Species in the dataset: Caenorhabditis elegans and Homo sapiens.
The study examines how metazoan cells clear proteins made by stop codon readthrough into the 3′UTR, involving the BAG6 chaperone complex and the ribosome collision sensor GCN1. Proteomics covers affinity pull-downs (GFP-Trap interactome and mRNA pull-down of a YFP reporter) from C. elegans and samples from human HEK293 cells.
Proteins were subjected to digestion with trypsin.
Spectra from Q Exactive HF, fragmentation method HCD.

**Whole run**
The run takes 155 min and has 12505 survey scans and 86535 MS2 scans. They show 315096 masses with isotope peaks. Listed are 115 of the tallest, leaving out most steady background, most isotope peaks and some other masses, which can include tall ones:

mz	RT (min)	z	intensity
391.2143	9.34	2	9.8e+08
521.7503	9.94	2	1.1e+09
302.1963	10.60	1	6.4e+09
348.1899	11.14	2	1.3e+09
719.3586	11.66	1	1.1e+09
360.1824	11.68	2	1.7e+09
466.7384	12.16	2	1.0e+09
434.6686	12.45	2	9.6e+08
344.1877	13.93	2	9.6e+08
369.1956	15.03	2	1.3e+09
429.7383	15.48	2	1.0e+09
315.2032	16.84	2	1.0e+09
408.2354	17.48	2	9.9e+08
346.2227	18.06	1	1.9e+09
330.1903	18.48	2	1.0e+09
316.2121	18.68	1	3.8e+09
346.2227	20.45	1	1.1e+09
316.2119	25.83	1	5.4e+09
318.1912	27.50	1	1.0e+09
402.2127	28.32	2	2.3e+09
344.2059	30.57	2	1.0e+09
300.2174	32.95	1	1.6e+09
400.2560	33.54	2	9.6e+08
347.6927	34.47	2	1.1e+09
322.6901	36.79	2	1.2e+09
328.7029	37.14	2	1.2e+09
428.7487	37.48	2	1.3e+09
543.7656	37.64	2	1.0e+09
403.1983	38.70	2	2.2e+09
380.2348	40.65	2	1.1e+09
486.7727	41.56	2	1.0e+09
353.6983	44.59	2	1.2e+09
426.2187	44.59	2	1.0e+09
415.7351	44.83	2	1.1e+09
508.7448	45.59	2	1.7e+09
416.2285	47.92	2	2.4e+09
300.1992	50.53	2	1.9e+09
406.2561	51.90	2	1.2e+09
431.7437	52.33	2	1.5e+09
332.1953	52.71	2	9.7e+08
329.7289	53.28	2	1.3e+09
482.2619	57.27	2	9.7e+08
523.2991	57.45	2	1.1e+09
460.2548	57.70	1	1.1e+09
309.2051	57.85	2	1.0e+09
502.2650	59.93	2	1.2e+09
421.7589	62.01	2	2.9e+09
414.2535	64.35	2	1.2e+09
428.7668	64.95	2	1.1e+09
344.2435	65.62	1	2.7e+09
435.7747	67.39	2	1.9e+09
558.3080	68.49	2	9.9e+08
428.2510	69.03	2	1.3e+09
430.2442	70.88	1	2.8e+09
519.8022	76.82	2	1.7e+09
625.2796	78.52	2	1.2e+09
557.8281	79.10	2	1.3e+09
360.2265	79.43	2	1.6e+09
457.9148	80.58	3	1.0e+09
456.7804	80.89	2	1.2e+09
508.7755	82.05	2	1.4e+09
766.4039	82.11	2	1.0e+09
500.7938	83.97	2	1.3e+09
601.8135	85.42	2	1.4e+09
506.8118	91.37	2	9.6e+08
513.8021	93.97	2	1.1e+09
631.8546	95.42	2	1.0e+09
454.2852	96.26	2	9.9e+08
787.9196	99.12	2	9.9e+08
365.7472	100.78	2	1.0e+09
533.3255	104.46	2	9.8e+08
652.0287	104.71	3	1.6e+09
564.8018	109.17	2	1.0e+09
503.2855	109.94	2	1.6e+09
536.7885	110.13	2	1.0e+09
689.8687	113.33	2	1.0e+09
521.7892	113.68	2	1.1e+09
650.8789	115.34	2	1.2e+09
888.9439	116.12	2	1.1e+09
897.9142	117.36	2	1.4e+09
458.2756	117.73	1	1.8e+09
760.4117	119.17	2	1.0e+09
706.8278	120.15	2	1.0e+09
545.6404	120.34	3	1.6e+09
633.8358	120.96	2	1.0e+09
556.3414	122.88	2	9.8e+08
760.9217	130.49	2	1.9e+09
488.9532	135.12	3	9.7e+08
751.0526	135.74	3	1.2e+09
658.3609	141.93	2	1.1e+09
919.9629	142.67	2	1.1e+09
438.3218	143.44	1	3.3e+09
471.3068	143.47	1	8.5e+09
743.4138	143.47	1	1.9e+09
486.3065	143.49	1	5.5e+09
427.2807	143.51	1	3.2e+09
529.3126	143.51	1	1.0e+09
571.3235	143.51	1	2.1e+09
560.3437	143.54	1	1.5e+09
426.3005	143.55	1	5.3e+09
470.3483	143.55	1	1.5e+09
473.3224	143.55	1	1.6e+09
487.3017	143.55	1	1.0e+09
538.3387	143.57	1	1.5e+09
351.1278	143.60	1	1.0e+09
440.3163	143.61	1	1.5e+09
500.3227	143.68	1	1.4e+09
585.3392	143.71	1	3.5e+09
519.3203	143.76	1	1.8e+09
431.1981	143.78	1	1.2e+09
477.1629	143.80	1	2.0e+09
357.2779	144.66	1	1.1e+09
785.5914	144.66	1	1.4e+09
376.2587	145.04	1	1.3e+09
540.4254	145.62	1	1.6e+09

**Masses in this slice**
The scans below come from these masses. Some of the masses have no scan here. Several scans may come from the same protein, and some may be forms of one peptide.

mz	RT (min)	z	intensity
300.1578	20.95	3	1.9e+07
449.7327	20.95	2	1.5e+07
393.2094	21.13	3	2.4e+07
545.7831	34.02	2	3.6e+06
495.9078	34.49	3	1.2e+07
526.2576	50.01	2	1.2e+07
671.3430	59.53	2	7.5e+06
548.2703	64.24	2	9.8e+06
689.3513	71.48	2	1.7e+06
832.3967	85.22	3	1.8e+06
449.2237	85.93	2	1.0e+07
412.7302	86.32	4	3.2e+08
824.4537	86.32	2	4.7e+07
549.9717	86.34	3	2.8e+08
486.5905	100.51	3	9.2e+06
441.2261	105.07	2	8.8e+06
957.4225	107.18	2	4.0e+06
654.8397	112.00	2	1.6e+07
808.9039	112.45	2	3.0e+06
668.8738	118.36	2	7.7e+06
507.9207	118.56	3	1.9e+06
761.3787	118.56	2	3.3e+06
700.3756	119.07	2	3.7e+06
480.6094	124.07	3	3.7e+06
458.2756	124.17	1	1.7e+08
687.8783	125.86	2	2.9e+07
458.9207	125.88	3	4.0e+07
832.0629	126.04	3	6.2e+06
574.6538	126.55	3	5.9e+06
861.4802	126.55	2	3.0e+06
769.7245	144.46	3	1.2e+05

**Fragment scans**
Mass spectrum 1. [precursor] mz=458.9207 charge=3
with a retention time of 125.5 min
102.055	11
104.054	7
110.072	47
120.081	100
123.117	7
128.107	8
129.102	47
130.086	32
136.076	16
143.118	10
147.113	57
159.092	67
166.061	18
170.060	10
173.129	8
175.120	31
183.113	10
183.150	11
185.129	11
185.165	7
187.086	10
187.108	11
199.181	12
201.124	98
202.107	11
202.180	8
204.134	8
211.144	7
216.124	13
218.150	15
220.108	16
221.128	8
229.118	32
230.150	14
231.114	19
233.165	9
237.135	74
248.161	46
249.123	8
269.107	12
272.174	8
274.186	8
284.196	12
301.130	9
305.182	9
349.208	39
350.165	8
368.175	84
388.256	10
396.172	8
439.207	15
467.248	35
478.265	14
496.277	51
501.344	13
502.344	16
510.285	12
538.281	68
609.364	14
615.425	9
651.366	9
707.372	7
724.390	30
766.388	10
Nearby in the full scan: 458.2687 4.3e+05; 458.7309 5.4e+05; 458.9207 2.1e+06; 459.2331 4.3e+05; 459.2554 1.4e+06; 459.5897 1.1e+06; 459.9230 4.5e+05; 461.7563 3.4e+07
Best match: VHMVAIDIFTTK
Probability: 99%
Ion assignments: immonium F 120.081, internal-ID-CO 201.124, b3 368.175, b2 237.135, b5 538.281, y1 147.113, y4 496.277, immonium H 110.072, y1-H2O 129.102, y2 248.161, y3 349.208, b4 467.248, internal-ID 229.118, y1-NH3 130.086, y6 724.390, internal-FT-H2O 231.114, y4-H2O 478.265, y2-H2O 230.150, y5 609.364, internal-VAI 284.196, internal-HM 269.107, a5 510.285, internal-AI 185.129, b7 766.388, b6 651.366, y5^2+ 305.182, b3-H2O 350.165, internal-FT-CO 221.128, internal-FT 249.123, immonium M 104.054

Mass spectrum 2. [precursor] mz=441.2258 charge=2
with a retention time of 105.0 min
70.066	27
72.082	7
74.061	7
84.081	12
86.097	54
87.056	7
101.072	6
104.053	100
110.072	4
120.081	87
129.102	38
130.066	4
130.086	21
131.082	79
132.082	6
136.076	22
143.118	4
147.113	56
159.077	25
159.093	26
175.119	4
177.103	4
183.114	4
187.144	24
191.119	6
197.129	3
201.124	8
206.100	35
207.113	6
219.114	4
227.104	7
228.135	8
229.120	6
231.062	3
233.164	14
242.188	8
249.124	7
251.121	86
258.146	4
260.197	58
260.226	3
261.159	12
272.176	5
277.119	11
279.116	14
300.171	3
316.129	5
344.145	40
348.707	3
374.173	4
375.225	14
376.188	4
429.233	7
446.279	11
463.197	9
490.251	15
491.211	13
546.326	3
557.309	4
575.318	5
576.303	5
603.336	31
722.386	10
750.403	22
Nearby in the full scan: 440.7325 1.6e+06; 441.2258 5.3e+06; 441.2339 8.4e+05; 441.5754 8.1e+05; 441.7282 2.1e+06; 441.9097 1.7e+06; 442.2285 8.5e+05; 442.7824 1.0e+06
Best match: MFLDDLK
Probability: 99%
Ion assignments: immonium M 104.053, immonium F 120.081, a2 251.121, y2 260.197, y1 147.113, immonium L/I 86.097, internal-LDD 344.145, y1-H2O 129.102, y5 603.336, y6 750.403, y1-NH3 130.086, y4 490.251, internal-FL-CO 233.164, y3 375.225, b2 279.116, internal-FLDD 491.211, immonium K-NH3 84.081, internal-FL 261.159, internal-LD-CO 201.124, y2-H2O 242.188, internal-LD 229.120, internal-FLD 376.188, internal-DD 231.062

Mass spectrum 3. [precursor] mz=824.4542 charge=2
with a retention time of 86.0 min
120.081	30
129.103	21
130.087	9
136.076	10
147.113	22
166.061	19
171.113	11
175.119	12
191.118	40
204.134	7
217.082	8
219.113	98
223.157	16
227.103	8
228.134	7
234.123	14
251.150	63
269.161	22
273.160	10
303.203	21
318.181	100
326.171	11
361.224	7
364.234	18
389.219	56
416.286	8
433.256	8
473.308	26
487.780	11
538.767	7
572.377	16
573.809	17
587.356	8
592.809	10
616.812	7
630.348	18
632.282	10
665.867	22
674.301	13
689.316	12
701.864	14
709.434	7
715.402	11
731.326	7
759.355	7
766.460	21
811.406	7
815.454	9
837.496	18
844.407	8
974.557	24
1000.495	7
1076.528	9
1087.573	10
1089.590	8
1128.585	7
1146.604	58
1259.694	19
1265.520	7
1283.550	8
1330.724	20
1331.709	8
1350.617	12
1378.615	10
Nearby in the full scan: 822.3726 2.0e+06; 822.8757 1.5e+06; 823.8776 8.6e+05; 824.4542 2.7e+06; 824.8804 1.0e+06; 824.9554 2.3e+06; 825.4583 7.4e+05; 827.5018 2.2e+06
Best match: AFVAIGDHAGHVGLGVK
Probability: 99%
Ion assignments: b3 318.181, b2 219.113, y12 1146.604, b4 389.219, a2 191.118, immonium F 120.081, y5 473.308, y10 974.557, y1 147.113, y14^2+ 665.867, y1-H2O 129.103, y3 303.203, y8 766.460, y14 1330.724, y13 1259.694, y9 837.496, y13^2+ 630.348, y12^2+ 573.809, y6 572.377, b15^2+ 701.864, internal-VA 171.113, y10^2+ 487.780, y15^2+ 715.402, b11 1076.528, y1-NH3 130.087, precursor-H2O^2+ 815.454, y11 1089.590, y4 416.286, b11^2+ 538.767, b8 811.406, y12-H2O 1128.585, a4 361.224, internal-GLG 228.134, y7 709.434, b13^2+ 616.812

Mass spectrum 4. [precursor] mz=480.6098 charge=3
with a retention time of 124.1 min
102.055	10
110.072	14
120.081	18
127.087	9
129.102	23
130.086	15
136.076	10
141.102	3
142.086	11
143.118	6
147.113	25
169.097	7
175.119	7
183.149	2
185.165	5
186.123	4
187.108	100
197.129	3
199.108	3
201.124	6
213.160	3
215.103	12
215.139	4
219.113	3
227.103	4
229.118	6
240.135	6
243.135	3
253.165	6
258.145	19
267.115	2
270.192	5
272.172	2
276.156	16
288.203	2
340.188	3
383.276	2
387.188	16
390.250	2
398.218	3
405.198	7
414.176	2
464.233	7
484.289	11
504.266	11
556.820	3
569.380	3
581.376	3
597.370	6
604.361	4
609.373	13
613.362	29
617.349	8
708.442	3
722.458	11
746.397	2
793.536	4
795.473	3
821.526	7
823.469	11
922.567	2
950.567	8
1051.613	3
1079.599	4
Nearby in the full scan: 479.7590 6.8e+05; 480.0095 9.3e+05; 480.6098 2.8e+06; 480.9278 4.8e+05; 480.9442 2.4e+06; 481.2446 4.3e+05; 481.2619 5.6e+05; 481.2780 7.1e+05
Best match: DVLRLPEIVEEK
Probability: 99%
Ion assignments: a2 187.108, y10^2+ 613.362, y1 147.113, y1-H2O 129.102, y2-H2O 258.145, y2 276.156, y3-H2O 387.188, y1-NH3 130.086, b2 215.103, y4 504.266, b7 823.469, b4 484.289, immonium E 102.055, y5 617.349, y3 405.198, internal-VE 229.118, b5 597.370, internal-VE-CO 201.124, internal-VL-CO 185.165, internal-LR 270.192, internal-PE 227.103, y10-H2O^2+ 604.361, internal-EI-CO 215.139, a7 795.473, a5 569.380, internal-VL 213.160, y9^2+ 556.820, internal-LPE 340.188, internal-PE-CO 199.108, internal-EI 243.135, y6 746.397, internal-LRL 383.276

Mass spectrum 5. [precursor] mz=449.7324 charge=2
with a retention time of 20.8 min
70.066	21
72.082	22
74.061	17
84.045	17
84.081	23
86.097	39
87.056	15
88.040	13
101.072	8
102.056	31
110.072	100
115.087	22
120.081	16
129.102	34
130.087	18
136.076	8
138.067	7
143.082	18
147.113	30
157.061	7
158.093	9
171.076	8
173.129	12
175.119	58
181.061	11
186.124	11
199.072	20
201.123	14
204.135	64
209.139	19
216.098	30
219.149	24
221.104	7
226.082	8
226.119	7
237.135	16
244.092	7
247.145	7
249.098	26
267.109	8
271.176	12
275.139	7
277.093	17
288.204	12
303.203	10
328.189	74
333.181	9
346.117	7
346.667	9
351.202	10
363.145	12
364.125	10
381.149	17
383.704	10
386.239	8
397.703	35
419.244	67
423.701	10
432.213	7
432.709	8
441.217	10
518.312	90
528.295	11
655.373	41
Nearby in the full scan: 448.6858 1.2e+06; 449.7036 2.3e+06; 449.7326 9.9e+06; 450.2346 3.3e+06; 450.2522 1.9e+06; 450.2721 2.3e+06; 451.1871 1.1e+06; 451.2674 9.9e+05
Best match: NEHVMIR
Probability: 99%
Ion assignments: immonium H 110.072, y4 518.312, y5^2+ 328.189, y3 419.244, y1 175.119, y5 655.373, immonium L/I 86.097, immonium E 102.056, a2 216.098, internal-EH-H2O 249.098, immonium V 72.082, internal-HV-CO 209.139, immonium E-H2O 84.045, b3 381.149, internal-HV 237.135, a1 87.056, b3-H2O 363.145, y2 288.204, y2-NH3 271.176, b3-NH3 364.125, y6-H2O^2+ 383.704, precursor-NH3^2+ 441.217, y1-NH3 158.093, internal-EH 267.109, b2-H2O 226.082, b2 244.092

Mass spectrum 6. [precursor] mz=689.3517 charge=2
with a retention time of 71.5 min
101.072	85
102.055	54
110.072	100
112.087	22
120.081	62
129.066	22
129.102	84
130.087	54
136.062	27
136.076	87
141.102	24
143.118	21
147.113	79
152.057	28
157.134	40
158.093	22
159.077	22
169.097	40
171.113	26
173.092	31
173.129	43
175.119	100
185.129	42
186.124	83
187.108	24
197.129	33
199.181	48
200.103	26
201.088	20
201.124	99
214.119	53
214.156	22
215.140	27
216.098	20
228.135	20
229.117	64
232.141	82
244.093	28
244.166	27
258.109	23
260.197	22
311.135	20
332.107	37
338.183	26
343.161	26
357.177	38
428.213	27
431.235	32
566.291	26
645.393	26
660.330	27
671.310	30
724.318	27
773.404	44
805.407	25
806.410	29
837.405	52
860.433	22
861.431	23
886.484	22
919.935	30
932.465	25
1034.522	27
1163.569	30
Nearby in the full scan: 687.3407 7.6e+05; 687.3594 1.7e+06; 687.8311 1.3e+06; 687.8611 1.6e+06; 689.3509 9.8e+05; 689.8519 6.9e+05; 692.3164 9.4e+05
Best match: VEQAILDM(+15.99)SEVK
Probability: 99%
Ion assignments: a2 201.124, immonium Q 101.072, y1-H2O 129.102, y1 147.113, b2 229.117, y1-NH3 130.087, immonium E 102.055, y7 837.405, y7-CH4SO 773.404, b3 357.177, y6 724.318, b4 428.213, y10-H2O^2+ 566.291, y8-H2O 932.465, y8-CH4SO 886.484

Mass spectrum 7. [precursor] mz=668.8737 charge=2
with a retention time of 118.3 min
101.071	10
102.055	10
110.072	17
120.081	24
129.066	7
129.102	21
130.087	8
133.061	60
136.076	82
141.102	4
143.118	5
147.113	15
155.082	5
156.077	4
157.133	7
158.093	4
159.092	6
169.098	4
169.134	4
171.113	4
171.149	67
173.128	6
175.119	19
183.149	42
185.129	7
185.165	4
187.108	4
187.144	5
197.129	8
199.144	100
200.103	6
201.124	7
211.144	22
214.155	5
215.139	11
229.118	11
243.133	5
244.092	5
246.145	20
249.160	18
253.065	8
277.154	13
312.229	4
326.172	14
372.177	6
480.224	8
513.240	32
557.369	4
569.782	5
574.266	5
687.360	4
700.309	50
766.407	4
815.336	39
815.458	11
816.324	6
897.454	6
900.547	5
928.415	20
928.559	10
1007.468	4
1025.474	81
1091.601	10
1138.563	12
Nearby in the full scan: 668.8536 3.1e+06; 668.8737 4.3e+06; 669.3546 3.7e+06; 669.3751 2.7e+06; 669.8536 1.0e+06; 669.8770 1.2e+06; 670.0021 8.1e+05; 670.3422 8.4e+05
Best match: KITTLEEIYLN
Probability: 65%
Ion assignments: immonium Y 136.076, y1 133.061, y2 246.145, y2-NH3 229.118, b7 815.458, b9 1091.601, immonium E 102.055, b5 557.369

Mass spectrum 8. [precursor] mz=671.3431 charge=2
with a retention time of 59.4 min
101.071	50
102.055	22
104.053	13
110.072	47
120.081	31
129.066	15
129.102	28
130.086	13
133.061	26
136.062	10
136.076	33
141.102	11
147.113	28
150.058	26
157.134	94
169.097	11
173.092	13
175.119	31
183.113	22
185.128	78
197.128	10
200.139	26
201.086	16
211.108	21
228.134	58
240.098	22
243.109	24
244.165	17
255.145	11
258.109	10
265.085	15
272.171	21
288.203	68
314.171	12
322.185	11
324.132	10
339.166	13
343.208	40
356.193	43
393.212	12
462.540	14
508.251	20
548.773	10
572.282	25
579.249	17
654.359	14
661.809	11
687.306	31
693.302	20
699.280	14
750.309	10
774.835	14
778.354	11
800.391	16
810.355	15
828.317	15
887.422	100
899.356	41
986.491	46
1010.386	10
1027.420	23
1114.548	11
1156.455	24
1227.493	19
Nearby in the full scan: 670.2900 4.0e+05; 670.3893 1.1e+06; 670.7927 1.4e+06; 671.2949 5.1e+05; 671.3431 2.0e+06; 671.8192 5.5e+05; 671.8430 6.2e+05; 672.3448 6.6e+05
Best match: LNQVSIDNDAPR
Probability: 99%
Ion assignments: y8 887.422, b2 228.134, immonium Q 101.071, y9 986.491, b3 356.193, y3 343.208, y1 175.119, y6 687.306, a2 200.139, y5 572.282, y2 272.171, b2-NH3 211.108, y7 800.391, b3-NH3 339.166, y2-NH3 255.145, y10 1114.548, y10-H2O^2+ 548.773

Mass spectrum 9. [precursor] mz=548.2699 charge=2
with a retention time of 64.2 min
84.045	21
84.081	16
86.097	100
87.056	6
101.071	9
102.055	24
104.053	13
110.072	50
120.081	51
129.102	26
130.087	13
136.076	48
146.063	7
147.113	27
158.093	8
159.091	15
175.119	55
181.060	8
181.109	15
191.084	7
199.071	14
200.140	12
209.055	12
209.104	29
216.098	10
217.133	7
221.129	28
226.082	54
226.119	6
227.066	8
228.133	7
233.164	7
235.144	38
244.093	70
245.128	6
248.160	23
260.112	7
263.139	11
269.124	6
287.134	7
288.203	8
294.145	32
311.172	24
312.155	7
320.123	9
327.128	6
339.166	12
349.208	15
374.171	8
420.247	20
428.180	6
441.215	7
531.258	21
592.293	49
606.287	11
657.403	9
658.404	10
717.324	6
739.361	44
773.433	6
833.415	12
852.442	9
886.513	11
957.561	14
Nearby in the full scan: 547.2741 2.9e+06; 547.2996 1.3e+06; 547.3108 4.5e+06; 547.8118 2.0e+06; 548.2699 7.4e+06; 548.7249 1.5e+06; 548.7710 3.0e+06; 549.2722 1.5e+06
Best match: ENIFGDATTK
Probability: 99%
Ion assignments: immonium L/I 86.097, b2 244.093, b2-H2O 226.082, immonium F 120.081, y6 592.293, y7 739.361, y1 147.113, y1-H2O 129.102, a1 102.055, y2 248.160, immonium E-H2O 84.045, y4 420.247, immonium K-NH3 84.081, y3 349.208, y1-NH3 130.087, b3-H2O 339.166, internal-NI-CO 200.140, a2 216.098, y8 852.442, internal-FGD 320.123, b2-NH3 227.066, internal-NI 228.133, immonium N 87.056

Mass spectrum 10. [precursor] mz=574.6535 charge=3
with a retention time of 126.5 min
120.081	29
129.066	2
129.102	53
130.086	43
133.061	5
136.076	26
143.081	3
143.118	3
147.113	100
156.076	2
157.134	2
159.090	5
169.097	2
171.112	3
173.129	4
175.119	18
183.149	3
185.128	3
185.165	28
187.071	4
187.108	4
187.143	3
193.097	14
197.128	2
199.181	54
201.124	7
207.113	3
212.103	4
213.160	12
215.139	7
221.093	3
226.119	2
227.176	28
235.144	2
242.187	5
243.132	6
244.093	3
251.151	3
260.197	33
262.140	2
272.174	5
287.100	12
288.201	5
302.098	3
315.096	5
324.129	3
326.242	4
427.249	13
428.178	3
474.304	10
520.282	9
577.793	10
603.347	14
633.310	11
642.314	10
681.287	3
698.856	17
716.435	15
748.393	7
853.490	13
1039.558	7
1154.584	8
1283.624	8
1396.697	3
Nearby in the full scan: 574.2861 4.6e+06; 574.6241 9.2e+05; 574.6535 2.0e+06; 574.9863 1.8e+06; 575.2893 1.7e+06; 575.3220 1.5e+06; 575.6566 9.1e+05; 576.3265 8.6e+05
Best match: IIVLEDGEHLESVIR
Probability: 99%
Ion assignments: a2 199.181, b2 227.176, y1 175.119, y12^2+ 698.856, y6 716.435, y5 603.347, y7 853.490, y7^2+ 427.249, y11-H2O^2+ 633.310, y11^2+ 642.314, y10^2+ 577.793, y4 474.304, y9^2+ 520.282, y11 1283.624, y10 1154.584, y13^2+ 748.393, y9 1039.558, y2 288.201, b3 326.242, y12 1396.697, internal-GEH 324.129, internal-EDG 302.098

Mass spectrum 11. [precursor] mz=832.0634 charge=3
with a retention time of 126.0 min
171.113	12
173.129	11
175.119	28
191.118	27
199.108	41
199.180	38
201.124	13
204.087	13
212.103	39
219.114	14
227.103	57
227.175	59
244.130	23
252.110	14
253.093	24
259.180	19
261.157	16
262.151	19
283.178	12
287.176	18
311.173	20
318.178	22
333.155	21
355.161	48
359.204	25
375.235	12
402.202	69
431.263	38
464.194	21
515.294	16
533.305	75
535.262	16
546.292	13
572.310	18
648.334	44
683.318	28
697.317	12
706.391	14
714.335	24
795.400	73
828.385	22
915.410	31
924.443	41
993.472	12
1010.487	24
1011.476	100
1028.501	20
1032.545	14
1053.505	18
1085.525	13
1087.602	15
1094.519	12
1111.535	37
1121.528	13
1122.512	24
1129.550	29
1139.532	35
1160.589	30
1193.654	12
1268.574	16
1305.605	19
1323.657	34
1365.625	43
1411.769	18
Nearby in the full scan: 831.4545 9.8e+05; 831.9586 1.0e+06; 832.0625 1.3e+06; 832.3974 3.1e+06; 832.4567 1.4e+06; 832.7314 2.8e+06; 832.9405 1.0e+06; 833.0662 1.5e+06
Best match: AFNMIHNSITPEQSEFDSALSR
Probability: 99%
Ion assignments: y9 1011.476, y5 533.305, y7 795.400, internal-PE 227.103, internal-PEQ 355.161, y6 648.334, y12 1365.625, y8 924.443, internal-TP 199.108, b10-H2O 1111.535, y10 1139.532, b8 915.410, b10 1129.550, y1 175.119, y12^2+ 683.318, a2 191.118, b6 714.335, b9-H2O 1010.487, y10-NH3 1122.512, b7 828.385, b4 464.194, b3 333.155, b9 1028.501, y2 262.151, y5-H2O 515.294, y11 1268.574, internal-HN 252.110, b2 219.114, internal-SI 201.124, y10-H2O 1121.528, y9-H2O 993.472, y3 375.235, b6-NH3 697.317, internal-TP-CO 171.113, internal-SI-CO 173.129

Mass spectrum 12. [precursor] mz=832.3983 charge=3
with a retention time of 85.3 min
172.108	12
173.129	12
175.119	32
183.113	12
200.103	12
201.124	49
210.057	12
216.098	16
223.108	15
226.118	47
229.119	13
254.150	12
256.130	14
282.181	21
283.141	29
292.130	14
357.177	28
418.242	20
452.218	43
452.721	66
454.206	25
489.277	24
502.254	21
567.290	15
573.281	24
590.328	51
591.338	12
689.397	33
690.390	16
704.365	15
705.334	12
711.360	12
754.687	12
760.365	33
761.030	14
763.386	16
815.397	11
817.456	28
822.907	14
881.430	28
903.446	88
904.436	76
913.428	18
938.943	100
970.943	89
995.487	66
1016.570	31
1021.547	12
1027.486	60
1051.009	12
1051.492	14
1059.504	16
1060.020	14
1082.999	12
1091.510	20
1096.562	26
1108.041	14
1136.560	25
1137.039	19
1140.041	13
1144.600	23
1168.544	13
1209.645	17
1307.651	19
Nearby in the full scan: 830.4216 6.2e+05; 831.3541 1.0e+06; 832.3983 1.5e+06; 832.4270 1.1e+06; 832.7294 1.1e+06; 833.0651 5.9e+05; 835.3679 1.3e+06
Best match: SAGPQIDEQM(+15.99)RDEGFQVTAGVSR selected as M+1
Probability: 99%
Ion assignments: y17-CH4SO^2+ 938.943, y17^2+ 970.943, y18-CH4SO^2+ 995.487, y18^2+ 1027.486, y6 590.328, internal-AGP 226.118, y7 689.397, y20^3+ 760.365, y1 175.119, internal-GPQ 283.141, y8 817.456, internal-QID 357.177, y16-CH4SO^2+ 881.430, y21-CH4SO^2+ 1136.560, y5 489.277, y19^2+ 1091.510, y4 418.242, y16^2+ 913.428, b3 216.098, y11-NH3^2+ 567.290, y20-CH4SO^2+ 1108.041, y21^2+ 1168.544, y20^2+ 1140.041, y3-H2O^2+ 172.108, y10 1021.547, y19-NH3^2+ 1082.999, y13^2+ 711.360

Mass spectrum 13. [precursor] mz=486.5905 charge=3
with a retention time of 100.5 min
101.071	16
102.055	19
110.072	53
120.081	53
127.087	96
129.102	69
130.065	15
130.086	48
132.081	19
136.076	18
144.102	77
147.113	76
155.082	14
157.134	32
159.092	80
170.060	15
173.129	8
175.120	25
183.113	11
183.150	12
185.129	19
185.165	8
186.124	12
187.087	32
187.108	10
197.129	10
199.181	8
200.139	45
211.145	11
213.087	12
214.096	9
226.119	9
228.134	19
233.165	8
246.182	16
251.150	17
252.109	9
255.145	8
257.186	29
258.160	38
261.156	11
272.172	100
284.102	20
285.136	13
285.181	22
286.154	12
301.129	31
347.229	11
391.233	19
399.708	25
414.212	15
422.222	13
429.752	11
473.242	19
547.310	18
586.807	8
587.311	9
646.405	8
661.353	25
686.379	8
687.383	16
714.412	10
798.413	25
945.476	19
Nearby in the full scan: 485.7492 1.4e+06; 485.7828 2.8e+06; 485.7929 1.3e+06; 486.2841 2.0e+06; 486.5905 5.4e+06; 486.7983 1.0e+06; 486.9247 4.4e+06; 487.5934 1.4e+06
Best match: VWNLFHNAETVK
Probability: 98%
Ion assignments: immonium W 159.092, y1 147.113, y1-H2O 129.102, immonium H 110.072, immonium F 120.081, y1-NH3 130.086, a2 258.160, y7 798.413, y7^2+ 399.708, y6 661.353, y8 945.476, immonium E 102.055, y8^2+ 473.242, y5 547.310, y2 246.182, internal-WNL 414.212, b2 286.154, y3 347.229, y10^2+ iso1 587.311, y10^2+ 586.807

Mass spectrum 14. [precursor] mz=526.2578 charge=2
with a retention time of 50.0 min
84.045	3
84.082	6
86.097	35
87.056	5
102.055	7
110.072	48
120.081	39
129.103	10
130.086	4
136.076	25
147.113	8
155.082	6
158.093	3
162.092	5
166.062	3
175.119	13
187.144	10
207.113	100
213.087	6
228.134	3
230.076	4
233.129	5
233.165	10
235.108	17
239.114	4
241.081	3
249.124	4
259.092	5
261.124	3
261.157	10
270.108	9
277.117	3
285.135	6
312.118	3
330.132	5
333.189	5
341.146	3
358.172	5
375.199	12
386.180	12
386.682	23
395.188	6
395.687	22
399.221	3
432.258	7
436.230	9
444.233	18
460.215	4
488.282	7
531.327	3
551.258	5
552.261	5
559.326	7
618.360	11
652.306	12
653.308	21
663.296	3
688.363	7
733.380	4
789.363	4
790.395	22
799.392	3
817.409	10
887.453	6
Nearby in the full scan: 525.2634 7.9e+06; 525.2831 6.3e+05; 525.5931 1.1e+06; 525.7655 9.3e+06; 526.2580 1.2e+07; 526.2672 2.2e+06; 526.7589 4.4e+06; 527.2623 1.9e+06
Best match: SFEEALNNK
Probability: 99%
Ion assignments: a2 207.113, immonium F 120.081, immonium L/I 86.097, b2 235.108, y3 375.199, y1-H2O 129.103, y2 261.157, y7 817.409, y1 147.113, y5 559.326, y6 688.363, immonium E 102.055, y4 488.282, immonium K-NH3 84.082, y3-NH3 358.172, immonium N 87.056, internal-EEA 330.132, y1-NH3 130.086, y7-H2O 799.392, internal-EEA-H2O 312.118, immonium E-H2O 84.045

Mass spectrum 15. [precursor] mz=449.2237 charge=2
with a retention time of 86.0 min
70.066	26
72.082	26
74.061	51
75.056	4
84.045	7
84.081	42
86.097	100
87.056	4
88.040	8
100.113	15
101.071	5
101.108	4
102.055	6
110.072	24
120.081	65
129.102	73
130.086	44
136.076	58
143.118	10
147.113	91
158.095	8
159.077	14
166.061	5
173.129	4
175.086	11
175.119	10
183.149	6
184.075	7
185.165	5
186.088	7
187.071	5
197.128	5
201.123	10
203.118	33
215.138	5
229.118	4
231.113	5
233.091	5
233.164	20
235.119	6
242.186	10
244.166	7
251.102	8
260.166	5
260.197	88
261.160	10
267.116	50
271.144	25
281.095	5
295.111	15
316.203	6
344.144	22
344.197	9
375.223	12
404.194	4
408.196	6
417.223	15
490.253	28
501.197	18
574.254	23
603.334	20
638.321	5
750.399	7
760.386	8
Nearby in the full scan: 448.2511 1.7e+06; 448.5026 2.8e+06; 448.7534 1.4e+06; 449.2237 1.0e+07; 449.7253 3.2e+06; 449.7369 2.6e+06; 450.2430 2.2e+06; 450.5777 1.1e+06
Against scan 2, this peptide measures about 16.00 Da heavier. The peaks in common include that scan's y1, y2, y3, y4, y5 and y6. Moved by the same mass: that scan's b2 to 295.111.
Best match: M(+15.99)FLDDLK
Probability: 99%
Ion assignments: immonium L/I 86.097, y1 147.113, y2 260.197, y1-H2O 129.102, immonium F 120.081, a2 267.116, y1-NH3 130.086, immonium K-NH3 84.081, y4 490.253, b5-CH4SO 574.254, internal-LDD 344.144, y5 603.334, internal-FL-CO 233.164, b2 295.111, precursor-CH4SO^2+ 417.223, y3 375.223, internal-LD-CO 201.123, y2-H2O 242.186, internal-FL 261.160, b3-CH4SO 344.197, immonium D 88.040, y6 750.399, b3 408.196, b2-CH4SO 231.113, internal-LD 229.118, immonium K 101.108

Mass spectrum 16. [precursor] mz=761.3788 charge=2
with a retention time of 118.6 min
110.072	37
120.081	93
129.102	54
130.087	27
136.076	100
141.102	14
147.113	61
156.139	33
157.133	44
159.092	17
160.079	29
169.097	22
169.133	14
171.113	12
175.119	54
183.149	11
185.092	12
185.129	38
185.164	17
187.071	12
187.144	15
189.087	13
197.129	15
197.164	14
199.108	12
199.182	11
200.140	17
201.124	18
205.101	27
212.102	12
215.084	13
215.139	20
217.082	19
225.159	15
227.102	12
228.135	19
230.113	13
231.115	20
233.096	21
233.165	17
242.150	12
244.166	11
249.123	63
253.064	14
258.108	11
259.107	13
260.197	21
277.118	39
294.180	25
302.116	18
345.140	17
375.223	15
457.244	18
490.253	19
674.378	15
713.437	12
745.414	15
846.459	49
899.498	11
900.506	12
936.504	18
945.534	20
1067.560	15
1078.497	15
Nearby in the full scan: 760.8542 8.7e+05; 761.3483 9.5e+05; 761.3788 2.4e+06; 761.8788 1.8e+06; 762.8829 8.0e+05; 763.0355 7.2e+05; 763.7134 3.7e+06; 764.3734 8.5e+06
Best match: MTSEQVTAAIDDLK
Probability: 99%
Ion assignments: y1 147.113, y1-H2O 129.102, y8 846.459, y1-NH3 130.087, a2 205.101, y2 260.197, b2 233.096, y9 945.534, y4 490.253, b3-H2O 302.116, internal-SEQ 345.140, y7 745.414, y6 674.378, y3 375.223, b2-H2O 215.084

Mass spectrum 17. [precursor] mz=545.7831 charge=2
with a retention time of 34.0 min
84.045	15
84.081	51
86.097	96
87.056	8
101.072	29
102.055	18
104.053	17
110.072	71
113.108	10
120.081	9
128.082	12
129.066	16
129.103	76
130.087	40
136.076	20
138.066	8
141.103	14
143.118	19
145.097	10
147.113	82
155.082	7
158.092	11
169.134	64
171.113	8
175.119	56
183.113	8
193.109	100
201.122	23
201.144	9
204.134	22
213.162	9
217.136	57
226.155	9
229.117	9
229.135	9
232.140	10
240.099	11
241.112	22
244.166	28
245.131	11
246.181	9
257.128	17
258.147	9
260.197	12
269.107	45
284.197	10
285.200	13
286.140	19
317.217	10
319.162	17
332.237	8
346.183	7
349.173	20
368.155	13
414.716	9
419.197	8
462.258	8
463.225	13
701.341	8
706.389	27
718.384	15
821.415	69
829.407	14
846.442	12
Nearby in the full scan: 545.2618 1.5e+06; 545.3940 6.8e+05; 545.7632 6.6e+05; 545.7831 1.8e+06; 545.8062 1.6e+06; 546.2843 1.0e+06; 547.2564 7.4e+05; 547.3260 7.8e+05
Best match: LMQQQISDK
Probability: 99%
Ion assignments: immonium L/I 86.097, y1 147.113, y1-H2O 129.103, a2 217.136, immonium K-NH3 84.081, y1-NH3 130.087, immonium Q 101.072, y3 349.173, immonium M 104.053, immonium Q-NH3 84.045, y6 718.384, b7 829.407, y7 846.442, b2 245.131, y7-H2O^2+ 414.716, y4 462.258, y6-NH3 701.341

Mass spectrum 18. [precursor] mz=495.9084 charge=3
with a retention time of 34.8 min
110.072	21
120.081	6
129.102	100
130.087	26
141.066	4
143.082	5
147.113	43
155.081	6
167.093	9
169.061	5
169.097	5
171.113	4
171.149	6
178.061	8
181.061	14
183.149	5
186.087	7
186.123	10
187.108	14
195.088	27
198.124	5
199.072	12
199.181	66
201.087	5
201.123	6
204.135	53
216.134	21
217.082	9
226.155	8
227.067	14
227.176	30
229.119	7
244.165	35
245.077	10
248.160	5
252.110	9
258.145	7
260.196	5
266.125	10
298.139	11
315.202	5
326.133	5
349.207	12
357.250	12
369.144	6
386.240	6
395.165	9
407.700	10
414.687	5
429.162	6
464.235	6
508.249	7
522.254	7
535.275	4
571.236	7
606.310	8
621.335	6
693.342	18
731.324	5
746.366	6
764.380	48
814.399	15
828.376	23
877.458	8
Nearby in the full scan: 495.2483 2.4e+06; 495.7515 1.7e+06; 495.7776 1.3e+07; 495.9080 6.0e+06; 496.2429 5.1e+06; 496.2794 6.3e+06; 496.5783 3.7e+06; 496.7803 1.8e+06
Best match: not identified
Part of the spectrum fits: LLASAADTTK/2 at m/z 495.78, with y1 147.113, b2 227.176, y2 248.160, y3 349.207, y4 464.235, y5 535.275, y6 606.310, y7 693.342, y8 764.380, y9 877.458

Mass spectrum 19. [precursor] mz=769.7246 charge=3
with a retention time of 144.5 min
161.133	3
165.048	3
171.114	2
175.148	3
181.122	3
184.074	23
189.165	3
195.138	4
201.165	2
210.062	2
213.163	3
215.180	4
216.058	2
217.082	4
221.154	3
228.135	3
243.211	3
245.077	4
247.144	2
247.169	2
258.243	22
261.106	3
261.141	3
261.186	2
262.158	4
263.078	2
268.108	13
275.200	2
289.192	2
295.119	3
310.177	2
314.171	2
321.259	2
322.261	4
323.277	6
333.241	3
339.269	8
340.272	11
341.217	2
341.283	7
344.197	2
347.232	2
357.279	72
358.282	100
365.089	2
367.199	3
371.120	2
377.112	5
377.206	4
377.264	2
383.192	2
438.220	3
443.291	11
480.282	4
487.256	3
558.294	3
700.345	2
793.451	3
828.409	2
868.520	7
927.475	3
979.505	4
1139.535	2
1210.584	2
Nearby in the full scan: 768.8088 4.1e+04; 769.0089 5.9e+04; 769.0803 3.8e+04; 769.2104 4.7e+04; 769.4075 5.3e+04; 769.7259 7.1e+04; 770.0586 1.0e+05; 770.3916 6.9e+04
Best match: DEGSVLVQVVAAC(+57.02)GEEAILGYK
Probability: 90%
Ion assignments: b2 245.077, y4 480.282, a2 217.082, y9 979.505, y3 367.199, y7 793.451, b9 927.475, b4-H2O 371.120, y11 1210.584, y10 1139.535, y2 310.177, b8 828.409, b7 700.345

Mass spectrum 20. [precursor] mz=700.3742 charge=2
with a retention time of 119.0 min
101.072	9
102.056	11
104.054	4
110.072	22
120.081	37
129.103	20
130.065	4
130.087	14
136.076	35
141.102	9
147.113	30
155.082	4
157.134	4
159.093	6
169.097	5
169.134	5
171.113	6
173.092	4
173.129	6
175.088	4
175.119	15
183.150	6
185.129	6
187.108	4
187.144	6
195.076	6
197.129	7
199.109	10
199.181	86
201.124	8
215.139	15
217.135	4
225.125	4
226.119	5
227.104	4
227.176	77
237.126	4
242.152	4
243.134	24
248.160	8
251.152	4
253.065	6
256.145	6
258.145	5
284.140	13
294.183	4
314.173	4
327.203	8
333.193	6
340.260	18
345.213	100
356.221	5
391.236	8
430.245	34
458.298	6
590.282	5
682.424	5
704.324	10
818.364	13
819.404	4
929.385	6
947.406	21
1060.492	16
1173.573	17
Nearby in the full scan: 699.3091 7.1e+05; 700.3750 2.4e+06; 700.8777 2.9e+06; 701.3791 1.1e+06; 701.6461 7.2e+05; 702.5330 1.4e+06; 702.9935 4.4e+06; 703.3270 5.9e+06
Best match: IILIENGGC(+57.02)PWK
Probability: 99%
Ion assignments: a2 199.181, b2 227.176, y3 430.245, y1 147.113, internal-IE 243.134, y8 947.406, y1-H2O 129.103, b3 340.260, y10 1173.573, y9 1060.492, internal-IE-CO 215.139, y1-NH3 130.087, y7 818.364, internal-PW 284.140, immonium E 102.056, y6 704.324, immonium W 159.093, y2 333.193, internal-PW-CO 256.145, internal-LIE 356.221, y4 590.282, internal-IE-H2O 225.125

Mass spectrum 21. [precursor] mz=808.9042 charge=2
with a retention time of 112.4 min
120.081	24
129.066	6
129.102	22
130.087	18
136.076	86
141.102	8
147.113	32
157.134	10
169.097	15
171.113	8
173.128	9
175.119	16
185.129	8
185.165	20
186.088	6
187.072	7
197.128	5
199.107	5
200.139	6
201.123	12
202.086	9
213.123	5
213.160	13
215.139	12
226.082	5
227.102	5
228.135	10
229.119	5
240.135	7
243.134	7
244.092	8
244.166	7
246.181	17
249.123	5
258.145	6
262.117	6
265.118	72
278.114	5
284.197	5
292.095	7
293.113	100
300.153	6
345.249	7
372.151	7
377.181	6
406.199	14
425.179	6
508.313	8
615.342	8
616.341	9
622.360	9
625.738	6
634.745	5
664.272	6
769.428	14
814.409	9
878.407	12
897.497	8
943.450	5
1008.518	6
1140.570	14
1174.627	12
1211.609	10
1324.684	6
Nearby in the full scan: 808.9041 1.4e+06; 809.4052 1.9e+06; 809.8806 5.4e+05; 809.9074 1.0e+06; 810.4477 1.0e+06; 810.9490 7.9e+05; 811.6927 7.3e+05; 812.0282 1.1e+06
Best match: YELADQQFNYVVK
Probability: 99%
Ion assignments: b2 293.113, immonium Y 136.076, a2 265.118, y1 147.113, immonium F 120.081, y1-H2O 129.102, y1-NH3 130.087, y2 246.181, b3 406.199, y9 1140.570, y6 769.428, internal-EL-CO 215.139, internal-LA-CO 157.134, y10 1211.609, y5 622.360, internal-LA 185.129, internal-DQ 244.092, y4 508.313, internal-EL 243.134, y3 345.249, internal-AD 187.072, internal-DQQ 372.151, internal-NYV 377.181, internal-LAD 300.153, y8-NH3 1008.518, y11 1324.684, internal-FN 262.117, internal-NY 278.114

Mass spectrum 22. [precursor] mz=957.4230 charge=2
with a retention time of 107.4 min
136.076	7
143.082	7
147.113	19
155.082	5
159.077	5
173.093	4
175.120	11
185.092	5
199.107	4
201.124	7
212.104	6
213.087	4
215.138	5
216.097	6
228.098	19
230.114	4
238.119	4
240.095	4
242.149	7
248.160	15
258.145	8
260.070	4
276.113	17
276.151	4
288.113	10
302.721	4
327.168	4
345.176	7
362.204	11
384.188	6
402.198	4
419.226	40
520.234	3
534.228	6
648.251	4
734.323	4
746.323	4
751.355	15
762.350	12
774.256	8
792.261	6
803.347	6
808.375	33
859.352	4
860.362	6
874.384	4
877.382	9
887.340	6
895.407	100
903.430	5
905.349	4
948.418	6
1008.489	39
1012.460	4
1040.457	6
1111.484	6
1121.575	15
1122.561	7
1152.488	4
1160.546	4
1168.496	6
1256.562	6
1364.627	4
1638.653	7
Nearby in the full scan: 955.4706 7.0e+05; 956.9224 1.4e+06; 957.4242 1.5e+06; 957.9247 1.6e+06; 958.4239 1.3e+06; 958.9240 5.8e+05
Best match: FRDDLDFMAGPEEDEK
Probability: 90%
Ion assignments: y1 147.113, b6 762.350, y2-H2O 258.145, b14 1638.653, b9 1111.484, precursor-H2O^2+ 948.418, b4 534.228, b8 1040.457, y7 803.347, b10 1168.496, y2 276.151, y6 746.323, y10 1152.488, y8 874.384, a8 1012.460, y4 520.234

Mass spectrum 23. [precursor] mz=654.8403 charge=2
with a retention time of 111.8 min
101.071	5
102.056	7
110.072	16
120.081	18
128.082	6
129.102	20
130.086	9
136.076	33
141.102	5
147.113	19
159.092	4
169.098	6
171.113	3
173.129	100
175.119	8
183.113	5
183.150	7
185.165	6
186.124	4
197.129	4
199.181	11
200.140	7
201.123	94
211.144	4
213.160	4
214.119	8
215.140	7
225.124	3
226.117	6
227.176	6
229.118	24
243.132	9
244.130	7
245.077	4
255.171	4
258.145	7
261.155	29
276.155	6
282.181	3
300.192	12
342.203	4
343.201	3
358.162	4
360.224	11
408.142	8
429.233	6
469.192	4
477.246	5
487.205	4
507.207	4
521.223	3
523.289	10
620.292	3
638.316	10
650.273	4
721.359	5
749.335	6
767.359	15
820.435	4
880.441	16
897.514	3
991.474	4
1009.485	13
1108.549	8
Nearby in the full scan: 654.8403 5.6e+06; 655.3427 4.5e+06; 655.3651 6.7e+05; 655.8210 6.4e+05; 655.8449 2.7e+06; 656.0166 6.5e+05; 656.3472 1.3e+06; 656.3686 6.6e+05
Best match: SLVEIEDYVNK
Probability: 99%
Ion assignments: a2 173.129, b2 201.123, immonium Y 136.076, y2 261.155, internal-VE 229.118, y1-H2O 129.102, y1 147.113, y7 880.441, y6 767.359, y8 1009.485, b3 300.192, y3 360.224, y5 638.316, y4 523.289, y1-NH3 130.086, internal-EI 243.132, y9 1108.549, internal-EDY 408.142, internal-VN 214.119, internal-EI-CO 215.140, immonium E 102.056, y2-NH3 244.130, b4 429.233, internal-LV-CO 185.165, b2-H2O 183.113, internal-ED 245.077, internal-LV 213.160, internal-IED 358.162, y8-H2O 991.474, internal-EIED 487.205, internal-EDYV 507.207, internal-VN-CO 186.124, internal-LVE 342.203, internal-EI-H2O 225.124, b3-H2O 282.181, y3-NH3 343.201, internal-IEDY 521.223

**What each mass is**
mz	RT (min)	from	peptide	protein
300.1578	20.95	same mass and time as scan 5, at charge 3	NEHVMIR	iff-1
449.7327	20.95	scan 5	NEHVMIR	iff-1
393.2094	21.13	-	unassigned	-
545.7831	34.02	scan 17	LMQQQISDK	let-858
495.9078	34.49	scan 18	unassigned	-
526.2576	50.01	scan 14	SFEEALNNK	agl-1
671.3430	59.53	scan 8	LNQVSIDNDAPR	C18H7.11
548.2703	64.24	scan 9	ENIFGDATTK	pkc-2
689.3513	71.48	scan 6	VEQAILDM(+15.99)SEVK	Domain of unknown function WSN domain-containing protein (O76623)
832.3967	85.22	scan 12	SAGPQIDEQM(+15.99)RDEGFQVTAGVSR selected as M+1	agl-1
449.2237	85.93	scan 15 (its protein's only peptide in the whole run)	M(+15.99)FLDDLK	clc-15 (rests on one peptide)
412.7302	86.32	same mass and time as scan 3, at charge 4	AFVAIGDHAGHVGLGVK	rps-2
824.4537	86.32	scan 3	AFVAIGDHAGHVGLGVK	rps-2
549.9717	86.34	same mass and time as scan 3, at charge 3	AFVAIGDHAGHVGLGVK	rps-2
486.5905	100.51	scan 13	VWNLFHNAETVK	eif-3.C
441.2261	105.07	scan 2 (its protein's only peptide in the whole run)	MFLDDLK	clc-15 (rests on one peptide)
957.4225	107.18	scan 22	FRDDLDFMAGPEEDEK	eif-3.C
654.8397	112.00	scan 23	SLVEIEDYVNK	eif-3.C
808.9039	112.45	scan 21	YELADQQFNYVVK	ctr-9
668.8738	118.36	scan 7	KITTLEEIYLN (uncertain)	rps-2, if the peptide is right
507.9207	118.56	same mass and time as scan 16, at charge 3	MTSEQVTAAIDDLK	ctr-9
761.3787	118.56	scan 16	MTSEQVTAAIDDLK	ctr-9
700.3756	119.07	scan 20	IILIENGGC(+57.02)PWK	C27H6.8
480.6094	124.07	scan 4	DVLRLPEIVEEK	ctr-9
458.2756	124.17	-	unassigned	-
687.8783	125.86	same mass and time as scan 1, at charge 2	VHMVAIDIFTTK	iff-1
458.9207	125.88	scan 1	VHMVAIDIFTTK	iff-1
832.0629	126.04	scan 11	AFNMIHNSITPEQSEFDSALSR	agl-1
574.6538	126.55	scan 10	IIVLEDGEHLESVIR	agl-1
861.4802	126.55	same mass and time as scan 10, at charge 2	IIVLEDGEHLESVIR	agl-1
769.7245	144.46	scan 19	DEGSVLVQVVAAC(+57.02)GEEAILGYK	iff-1

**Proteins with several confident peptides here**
- Scans 1, 5 and 19: 3 peptides of Eukaryotic translation initiation factor 5A-1 (iff-1, P34563). These scans cover residues 32-38, 60-71 and 135-156 of its 161 residues.
- Scans 4, 16 and 21: 3 peptides of RNA polymerase-associated protein CTR9 (ctr-9, Q03560). These scans cover residues 159-171, 805-818 and 924-935 of its 1150 residues.
- Scans 10, 11, 12 and 14: 4 peptides of Glycogen debranching enzyme (agl-1, O62334). These scans cover residues 9-23, 364-372, 833-854 and 1165-1187 of its 1467 residues.
- Scans 13, 22 and 23: 3 peptides of Eukaryotic translation initiation factor 3 subunit C (eif-3.C, O02328). These scans cover residues 33-48, 113-123 and 722-733 of its 898 residues.